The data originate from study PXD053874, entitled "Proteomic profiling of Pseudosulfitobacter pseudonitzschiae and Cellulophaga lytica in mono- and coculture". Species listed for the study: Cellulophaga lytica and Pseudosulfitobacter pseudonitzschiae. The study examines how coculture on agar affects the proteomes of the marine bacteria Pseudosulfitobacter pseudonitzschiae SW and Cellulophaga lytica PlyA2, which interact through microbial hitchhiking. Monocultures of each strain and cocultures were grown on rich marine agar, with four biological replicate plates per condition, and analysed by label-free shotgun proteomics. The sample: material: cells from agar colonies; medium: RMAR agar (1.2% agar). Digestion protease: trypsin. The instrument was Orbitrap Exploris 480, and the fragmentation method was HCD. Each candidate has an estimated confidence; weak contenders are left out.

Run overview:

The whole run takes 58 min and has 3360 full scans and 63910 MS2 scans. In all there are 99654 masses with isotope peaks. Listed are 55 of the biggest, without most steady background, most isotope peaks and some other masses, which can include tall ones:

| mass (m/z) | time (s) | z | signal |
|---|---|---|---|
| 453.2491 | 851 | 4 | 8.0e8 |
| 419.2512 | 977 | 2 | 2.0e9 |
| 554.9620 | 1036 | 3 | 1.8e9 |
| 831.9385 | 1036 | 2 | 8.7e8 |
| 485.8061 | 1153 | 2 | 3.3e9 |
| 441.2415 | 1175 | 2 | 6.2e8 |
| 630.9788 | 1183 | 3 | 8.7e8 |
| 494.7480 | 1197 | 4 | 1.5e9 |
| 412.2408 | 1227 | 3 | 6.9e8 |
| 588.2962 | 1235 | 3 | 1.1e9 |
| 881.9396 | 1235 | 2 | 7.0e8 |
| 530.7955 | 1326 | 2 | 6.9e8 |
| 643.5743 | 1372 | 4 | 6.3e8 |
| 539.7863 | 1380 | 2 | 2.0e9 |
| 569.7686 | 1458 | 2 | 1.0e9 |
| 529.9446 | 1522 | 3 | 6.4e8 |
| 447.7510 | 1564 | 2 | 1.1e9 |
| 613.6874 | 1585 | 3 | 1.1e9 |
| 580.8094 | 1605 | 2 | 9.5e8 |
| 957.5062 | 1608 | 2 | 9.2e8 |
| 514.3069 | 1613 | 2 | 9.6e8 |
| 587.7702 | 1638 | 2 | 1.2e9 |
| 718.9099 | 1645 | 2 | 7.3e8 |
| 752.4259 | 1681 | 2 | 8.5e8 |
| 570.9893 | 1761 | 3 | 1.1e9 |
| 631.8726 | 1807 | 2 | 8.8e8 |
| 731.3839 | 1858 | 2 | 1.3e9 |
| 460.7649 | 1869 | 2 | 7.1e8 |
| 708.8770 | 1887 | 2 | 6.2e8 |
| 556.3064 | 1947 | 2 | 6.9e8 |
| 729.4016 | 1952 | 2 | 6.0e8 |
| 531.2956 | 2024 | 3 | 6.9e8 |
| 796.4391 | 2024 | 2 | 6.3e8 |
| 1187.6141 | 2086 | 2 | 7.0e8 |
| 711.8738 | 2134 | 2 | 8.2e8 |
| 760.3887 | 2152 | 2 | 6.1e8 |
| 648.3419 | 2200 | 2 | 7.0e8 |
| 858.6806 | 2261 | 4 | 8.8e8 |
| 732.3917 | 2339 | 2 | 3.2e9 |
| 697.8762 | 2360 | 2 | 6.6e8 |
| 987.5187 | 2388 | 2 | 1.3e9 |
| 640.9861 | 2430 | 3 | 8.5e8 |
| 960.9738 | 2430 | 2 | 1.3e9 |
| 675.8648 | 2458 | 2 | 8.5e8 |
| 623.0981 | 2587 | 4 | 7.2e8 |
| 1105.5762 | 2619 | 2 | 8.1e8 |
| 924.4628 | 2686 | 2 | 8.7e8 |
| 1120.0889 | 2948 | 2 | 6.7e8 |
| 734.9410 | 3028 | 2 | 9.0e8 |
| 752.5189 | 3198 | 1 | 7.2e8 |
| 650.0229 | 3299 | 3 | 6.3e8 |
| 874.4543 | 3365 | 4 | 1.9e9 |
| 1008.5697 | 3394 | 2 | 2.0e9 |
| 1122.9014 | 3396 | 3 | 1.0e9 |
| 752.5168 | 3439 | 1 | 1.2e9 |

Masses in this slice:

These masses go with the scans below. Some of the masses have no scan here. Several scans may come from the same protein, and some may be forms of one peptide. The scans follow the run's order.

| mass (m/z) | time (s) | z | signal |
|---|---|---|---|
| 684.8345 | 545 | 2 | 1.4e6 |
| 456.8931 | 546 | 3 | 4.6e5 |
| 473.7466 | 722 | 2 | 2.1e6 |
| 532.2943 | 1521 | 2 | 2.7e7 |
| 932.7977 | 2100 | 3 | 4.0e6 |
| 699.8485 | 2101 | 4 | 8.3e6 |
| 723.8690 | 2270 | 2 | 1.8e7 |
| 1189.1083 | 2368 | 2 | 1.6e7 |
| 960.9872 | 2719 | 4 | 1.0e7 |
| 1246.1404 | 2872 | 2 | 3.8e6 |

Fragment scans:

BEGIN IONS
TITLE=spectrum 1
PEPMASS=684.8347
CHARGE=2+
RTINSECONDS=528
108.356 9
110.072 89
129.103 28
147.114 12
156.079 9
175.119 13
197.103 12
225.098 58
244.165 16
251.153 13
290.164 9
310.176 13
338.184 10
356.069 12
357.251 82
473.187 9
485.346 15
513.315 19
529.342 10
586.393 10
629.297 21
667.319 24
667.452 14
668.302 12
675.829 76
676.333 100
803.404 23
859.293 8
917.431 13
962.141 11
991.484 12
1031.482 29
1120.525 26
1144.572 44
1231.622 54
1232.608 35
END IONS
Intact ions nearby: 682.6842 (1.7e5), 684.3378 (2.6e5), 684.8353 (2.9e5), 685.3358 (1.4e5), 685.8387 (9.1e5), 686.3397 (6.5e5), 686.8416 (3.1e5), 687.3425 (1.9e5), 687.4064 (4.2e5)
Proposed peptides: {"HSLNNSEANINR": "99%"}
Ions assigned: y1 at 175.119, y7 at 803.404, y8 at 917.431, y9 at 1031.482, y10 at 1144.572, y11 at 1231.622, b2 at 225.098, b3 at 338.184, a2 at 197.103, prec-18^2 at 675.829, prec-17^2 at 676.333, immonium H at 110.072

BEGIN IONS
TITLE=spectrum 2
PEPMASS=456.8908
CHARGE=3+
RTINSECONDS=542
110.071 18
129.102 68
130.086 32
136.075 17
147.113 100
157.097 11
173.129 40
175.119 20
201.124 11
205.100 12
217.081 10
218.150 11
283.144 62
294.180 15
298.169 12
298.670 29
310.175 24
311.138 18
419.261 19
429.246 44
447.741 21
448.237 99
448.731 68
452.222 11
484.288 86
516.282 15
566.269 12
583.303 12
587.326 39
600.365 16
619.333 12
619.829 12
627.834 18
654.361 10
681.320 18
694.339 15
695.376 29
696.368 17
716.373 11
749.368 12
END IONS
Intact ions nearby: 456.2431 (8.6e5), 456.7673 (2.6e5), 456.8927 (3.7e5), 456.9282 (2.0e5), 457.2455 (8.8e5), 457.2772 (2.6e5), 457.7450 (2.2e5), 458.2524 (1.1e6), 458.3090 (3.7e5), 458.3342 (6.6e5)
Proposed peptides: {"HSLNNSEANINR": "90%"}
Ions assigned: y1 at 175.119, y4 at 516.282, y5 at 587.326, y6 at 716.373, b4 at 452.222, b5 at 566.269, immonium H at 110.071

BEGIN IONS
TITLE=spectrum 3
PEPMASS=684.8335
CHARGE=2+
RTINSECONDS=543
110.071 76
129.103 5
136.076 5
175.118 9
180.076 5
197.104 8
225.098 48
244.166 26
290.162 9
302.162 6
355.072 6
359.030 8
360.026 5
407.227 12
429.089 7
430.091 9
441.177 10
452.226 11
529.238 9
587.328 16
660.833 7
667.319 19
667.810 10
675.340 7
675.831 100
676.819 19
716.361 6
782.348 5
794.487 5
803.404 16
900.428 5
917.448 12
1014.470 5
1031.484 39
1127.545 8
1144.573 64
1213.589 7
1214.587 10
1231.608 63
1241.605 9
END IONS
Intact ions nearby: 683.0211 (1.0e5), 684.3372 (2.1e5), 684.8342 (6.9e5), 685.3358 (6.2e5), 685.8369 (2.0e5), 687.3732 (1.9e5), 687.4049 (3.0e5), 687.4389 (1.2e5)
Same neutral mass as scan 2, in a different charge state and at about the same time. Shared peaks include scan 2's b4, y1, y5 and y6.
Proposed peptides: {"HSLNNSEANINR": "99%"}
Ions assigned: y1 at 175.118, y5 at 587.328, y6 at 716.361, y7 at 803.404, y8 at 917.448, y9 at 1031.484, y10 at 1144.573, y11 at 1231.608, b2 at 225.098, b4 at 452.226, b7 at 782.348, y8-17 at 900.428, y9-17 at 1014.470, y10-17 at 1127.545, y11-18 at 1213.589, y11-17 at 1214.587, a2 at 197.104, prec-18^2 at 675.831, immonium H at 110.071

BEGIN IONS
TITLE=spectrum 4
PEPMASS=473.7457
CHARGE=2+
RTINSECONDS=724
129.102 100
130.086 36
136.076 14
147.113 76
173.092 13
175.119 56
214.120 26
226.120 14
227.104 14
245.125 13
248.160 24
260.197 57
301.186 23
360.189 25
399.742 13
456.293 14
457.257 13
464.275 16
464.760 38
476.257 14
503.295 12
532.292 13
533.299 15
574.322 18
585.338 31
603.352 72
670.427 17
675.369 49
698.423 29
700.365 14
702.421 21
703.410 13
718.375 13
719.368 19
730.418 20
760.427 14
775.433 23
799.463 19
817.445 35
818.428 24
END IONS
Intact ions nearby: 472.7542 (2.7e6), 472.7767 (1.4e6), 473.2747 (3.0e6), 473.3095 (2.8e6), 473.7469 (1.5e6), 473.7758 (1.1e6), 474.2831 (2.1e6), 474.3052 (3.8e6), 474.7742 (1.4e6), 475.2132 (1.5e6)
Proposed peptides: {"GDVTLQGEK": "70%"}
Ions assigned: y1 at 147.113, y5 at 574.322, y6 at 675.369, y1-18 at 129.102, y1-17 at 130.086
Another precursor seems to contribute: KDVPPYVK (2+, m/z 473.27): y5 at 603.352, b6 at 700.365, y6 at 702.421, y7 at 817.445

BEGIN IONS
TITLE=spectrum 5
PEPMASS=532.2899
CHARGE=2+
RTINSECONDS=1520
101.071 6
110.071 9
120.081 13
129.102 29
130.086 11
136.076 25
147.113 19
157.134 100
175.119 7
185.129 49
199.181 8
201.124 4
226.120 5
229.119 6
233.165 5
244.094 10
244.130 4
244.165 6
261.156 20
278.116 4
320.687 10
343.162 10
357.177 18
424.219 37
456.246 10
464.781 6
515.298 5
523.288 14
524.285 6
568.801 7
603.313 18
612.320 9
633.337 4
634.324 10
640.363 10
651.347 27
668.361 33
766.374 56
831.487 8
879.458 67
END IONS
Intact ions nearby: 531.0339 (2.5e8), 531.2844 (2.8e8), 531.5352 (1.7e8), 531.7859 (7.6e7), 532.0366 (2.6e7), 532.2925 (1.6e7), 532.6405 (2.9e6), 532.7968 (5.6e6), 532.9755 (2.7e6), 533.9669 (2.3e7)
Proposed peptides: {"ALLDQVYNK": "90%"}
Ions assigned: y1 at 147.113, y2 at 261.156, y3 at 424.219, y4 at 523.288, y5 at 651.347, y6 at 766.374, y7 at 879.458, b2 at 185.129, b6 at 640.363, y1-18 at 129.102, y1-17 at 130.086, y2-17 at 244.130, y5-17 at 634.324, a2 at 157.134, int(LD-28) at 201.124, int(LD) at 229.119, int(DQ) at 244.094, int(YN) at 278.116, int(DQV) at 343.162, int(LDQ) at 357.177, int(LDQV) at 456.246, immonium Q at 101.071, immonium Y at 136.076

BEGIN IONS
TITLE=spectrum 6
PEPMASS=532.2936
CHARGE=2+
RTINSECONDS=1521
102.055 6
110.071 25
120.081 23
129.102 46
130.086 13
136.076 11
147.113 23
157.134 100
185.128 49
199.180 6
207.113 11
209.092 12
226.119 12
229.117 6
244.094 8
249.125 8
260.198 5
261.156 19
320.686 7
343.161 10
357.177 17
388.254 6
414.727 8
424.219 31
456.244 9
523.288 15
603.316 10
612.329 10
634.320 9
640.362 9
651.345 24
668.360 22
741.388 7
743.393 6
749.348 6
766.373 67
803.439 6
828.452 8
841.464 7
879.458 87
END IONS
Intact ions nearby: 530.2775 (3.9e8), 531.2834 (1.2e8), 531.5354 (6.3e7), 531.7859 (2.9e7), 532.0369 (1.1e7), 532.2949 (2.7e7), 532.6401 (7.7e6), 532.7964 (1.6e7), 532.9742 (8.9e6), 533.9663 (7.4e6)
Same precursor as scan 5 and at about the same time. Recurring here: scan 5's b6, y1, y2, y3, y4, y5, y6 and y7.
Proposed peptides: {"ALLDQVYNK": "99%"}
Ions assigned: y1 at 147.113, y2 at 261.156, y3 at 424.219, y4 at 523.288, y5 at 651.345, y6 at 766.373, y7 at 879.458, b2 at 185.128, b6 at 640.362, y1-18 at 129.102, y1-17 at 130.086, y5-17 at 634.320, y6-17 at 749.348, a2 at 157.134, int(LD) at 229.117, int(DQ) at 244.094, int(DQV) at 343.161, int(LDQ) at 357.177, int(LDQV) at 456.244, immonium Y at 136.076

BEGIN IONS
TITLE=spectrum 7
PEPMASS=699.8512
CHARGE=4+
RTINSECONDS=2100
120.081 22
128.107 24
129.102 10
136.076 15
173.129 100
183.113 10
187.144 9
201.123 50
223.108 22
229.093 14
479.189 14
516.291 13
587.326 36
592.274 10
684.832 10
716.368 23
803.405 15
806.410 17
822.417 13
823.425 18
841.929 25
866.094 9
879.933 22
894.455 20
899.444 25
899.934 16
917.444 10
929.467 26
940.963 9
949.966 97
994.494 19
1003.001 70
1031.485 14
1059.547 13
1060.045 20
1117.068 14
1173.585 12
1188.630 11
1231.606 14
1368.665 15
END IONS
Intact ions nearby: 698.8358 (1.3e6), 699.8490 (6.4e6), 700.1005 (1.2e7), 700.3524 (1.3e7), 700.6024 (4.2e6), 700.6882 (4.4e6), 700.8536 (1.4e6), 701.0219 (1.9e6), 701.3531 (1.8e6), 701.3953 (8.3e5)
Against scan 1, the neutral mass is about 1427.72 Da heavier. Recurring here: that scan's y7, y8, y9 and y11.
Proposed peptides: {"VTSYNNIFVDFKHSLNNSEANINR": "99%"}
Ions assigned: y4 at 516.291, y5 at 587.326, y6 at 716.368, y7 at 803.405, y8 at 917.444, y9 at 1031.485, y11 at 1231.606, y12 at 1368.665, y12^2 at 684.832, y14^2 at 822.417, y15^2 at 879.933, y16^2 at 929.467, y17^2 at 1003.001, y18^2 at 1059.547, y20^2 at 1173.585, y22^3 at 866.094, b2 at 201.123, y8-18 at 899.444, y17-17^2 at 994.494, b2-18 at 183.113, a2 at 173.129, int(NN) at 229.093, int(SYNN) at 479.189, immonium F at 120.081, immonium Y at 136.076, y18^2+i at 1060.045

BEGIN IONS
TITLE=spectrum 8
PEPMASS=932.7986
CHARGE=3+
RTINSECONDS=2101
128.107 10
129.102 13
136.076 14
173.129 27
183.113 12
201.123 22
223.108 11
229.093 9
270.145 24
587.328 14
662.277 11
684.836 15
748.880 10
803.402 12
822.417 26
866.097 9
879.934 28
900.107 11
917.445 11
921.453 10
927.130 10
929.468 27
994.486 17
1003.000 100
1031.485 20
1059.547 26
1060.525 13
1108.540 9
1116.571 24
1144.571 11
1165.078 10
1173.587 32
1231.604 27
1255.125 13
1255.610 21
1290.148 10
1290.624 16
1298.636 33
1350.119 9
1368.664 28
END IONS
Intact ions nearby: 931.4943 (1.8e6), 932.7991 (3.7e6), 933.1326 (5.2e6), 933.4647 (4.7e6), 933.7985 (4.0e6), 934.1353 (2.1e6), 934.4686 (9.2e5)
Same neutral mass as scan 7, at another charge and at about the same time. Shared peaks include that scan's y12^2, y14^2, y15^2, y16^2, y17^2, y18^2, y20^2 and y22^3.
Proposed peptides: {"VTSYNNIFVDFKHSLNNSEANINR": "99%"}
Ions assigned: y5 at 587.328, y7 at 803.402, y8 at 917.445, y9 at 1031.485, y10 at 1144.571, y11 at 1231.604, y12 at 1368.664, y12^2 at 684.836, y13^2 at 748.880, y14^2 at 822.417, y15^2 at 879.934, y16^2 at 929.468, y17^2 at 1003.000, y18^2 at 1059.547, y19^2 at 1116.571, y20^2 at 1173.587, y21^2 at 1255.125, y22^2 at 1298.636, y22^3 at 866.097, b2 at 201.123, y17-17^2 at 994.486, y20-17^2 at 1165.078, b2-18 at 183.113, b3-18 at 270.145, b6-17 at 662.277, b8-18 at 921.453, a2 at 173.129, prec-17^3 at 927.130, int(NN) at 229.093, immonium Y at 136.076

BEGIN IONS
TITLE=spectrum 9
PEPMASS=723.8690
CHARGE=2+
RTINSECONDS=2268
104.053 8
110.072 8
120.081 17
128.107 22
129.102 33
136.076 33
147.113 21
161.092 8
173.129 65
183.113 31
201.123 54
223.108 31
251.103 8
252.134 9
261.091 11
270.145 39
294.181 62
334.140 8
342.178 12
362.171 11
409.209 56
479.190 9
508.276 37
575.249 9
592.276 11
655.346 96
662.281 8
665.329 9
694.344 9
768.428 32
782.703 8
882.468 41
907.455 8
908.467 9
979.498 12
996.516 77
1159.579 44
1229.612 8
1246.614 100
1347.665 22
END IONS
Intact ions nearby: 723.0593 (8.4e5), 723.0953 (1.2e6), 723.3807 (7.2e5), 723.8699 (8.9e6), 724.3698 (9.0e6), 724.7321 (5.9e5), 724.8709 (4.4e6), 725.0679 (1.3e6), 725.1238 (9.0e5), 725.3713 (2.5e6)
Proposed peptides: {"VTSYNNIFVDFK": "99%"}
Ions assigned: y1 at 147.113, y2 at 294.181, y3 at 409.209, y4 at 508.276, y5 at 655.346, y6 at 768.428, y7 at 882.468, y8 at 996.516, y9 at 1159.579, y10 at 1246.614, y11 at 1347.665, b2 at 201.123, y1-18 at 129.102, y8-17 at 979.498, y11-18^2 at 665.329, b2-18 at 183.113, b3-18 at 270.145, b6-17 at 662.281, a2 at 173.129, int(SY-28) at 223.108, int(SY) at 251.103, int(NNI) at 342.178, int(FVD) at 362.171, int(SYNN) at 479.190, immonium F at 120.081, immonium Y at 136.076

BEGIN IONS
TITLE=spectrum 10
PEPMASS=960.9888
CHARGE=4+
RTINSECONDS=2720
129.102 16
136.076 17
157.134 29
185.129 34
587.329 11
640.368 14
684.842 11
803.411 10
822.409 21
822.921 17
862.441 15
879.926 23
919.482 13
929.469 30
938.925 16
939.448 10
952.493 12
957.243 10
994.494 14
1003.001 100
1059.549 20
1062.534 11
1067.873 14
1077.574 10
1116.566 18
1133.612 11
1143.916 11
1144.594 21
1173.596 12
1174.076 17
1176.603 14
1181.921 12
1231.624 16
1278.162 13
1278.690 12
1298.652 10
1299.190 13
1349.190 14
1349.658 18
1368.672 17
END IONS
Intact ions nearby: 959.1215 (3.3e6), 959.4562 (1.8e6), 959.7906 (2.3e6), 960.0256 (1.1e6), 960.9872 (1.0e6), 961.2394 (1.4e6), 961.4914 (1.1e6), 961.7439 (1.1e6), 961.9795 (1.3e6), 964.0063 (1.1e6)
Against scan 7, this peptide measures about 1044.55 Da heavier. The peaks in common include that scan's y12, y12^2, y14^2, y15^2, y16^2, y17^2, y18^2 and y20^2.
Proposed peptides: {"ALLDQVYNKVTSYNNIFVDFKHSLNNSEANINR": "99%"}
Ions assigned: y5 at 587.329, y7 at 803.411, y10 at 1144.594, y11 at 1231.624, y12 at 1368.672, y12^2 at 684.842, y14^2 at 822.409, y15^2 at 879.926, y16^2 at 929.469, y17^2 at 1003.001, y18^2 at 1059.549, y19^2 at 1116.566, y20^2 at 1173.596, y22^2 at 1298.652, y27^3 at 1067.873, y30^3 at 1181.921, b2 at 185.129, b6 at 640.368, b15^2 at 862.441, b23^2 at 1349.190, y17-17^2 at 994.494, a2 at 157.134, immonium Y at 136.076

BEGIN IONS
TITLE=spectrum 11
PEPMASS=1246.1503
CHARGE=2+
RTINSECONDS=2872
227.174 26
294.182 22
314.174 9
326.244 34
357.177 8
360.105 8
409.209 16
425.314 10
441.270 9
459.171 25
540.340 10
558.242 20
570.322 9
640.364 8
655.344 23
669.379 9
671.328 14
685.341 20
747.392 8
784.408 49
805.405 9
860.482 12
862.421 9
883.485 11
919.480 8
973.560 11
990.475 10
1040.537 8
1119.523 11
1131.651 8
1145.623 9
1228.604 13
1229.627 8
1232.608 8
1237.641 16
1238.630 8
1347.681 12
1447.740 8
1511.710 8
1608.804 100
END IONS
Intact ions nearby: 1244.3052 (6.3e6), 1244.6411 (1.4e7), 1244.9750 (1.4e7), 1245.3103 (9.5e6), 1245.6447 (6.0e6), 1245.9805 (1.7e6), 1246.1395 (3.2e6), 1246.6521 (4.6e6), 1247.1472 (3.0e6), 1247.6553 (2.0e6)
Compared with scan 9, the neutral mass is about 1044.56 Da heavier. The peaks in common include scan 9's y2, y3, y5 and y11.
Proposed peptides: {"ALLDQVYNKVTSYNNIFVDFK": "90%"}
Ions assigned: y2 at 294.182, y3 at 409.209, y5 at 655.344, y11 at 1347.681, b6 at 640.364, b14^2 at 805.405, b15^2 at 862.421, y10-18 at 1228.604, prec-17^2 at 1237.641, int(LDQ) at 357.177

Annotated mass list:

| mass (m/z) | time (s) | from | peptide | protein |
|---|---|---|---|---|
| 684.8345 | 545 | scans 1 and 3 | HSLNNSEANINR | Outer membrane lipoprotein carrier protein LolA (F0RDB0) |
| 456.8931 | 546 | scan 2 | HSLNNSEANINR | Outer membrane lipoprotein carrier protein LolA (F0RDB0) |
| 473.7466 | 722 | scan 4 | GDVTLQGEK (uncertain) | Outer membrane lipoprotein carrier protein LolA (F0RDB0), if the peptide is right |
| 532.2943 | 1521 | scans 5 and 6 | ALLDQVYNK | Outer membrane lipoprotein carrier protein LolA (F0RDB0) |
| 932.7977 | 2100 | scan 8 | VTSYNNIFVDFKHSLNNSEANINR | Outer membrane lipoprotein carrier protein LolA (F0RDB0) |
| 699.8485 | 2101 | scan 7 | VTSYNNIFVDFKHSLNNSEANINR | Outer membrane lipoprotein carrier protein LolA (F0RDB0) |
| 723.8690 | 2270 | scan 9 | VTSYNNIFVDFK | Outer membrane lipoprotein carrier protein LolA (F0RDB0) |
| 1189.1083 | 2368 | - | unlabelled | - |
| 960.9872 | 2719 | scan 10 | ALLDQVYNKVTSYNNIFVDFKHSLNNSEANINR | Outer membrane lipoprotein carrier protein LolA (F0RDB0) |
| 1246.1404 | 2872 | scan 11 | ALLDQVYNKVTSYNNIFVDFK | Outer membrane lipoprotein carrier protein LolA (F0RDB0) |

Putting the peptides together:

- Scans 1, 2, 3, 5, 6, 7, 8, 9, 10 and 11: 6 peptides of Outer membrane lipoprotein carrier protein LolA (Celly_3035, F0RDB0). These scans cover residues 26-58 of its 213 residues. Scan 4 may belong here too.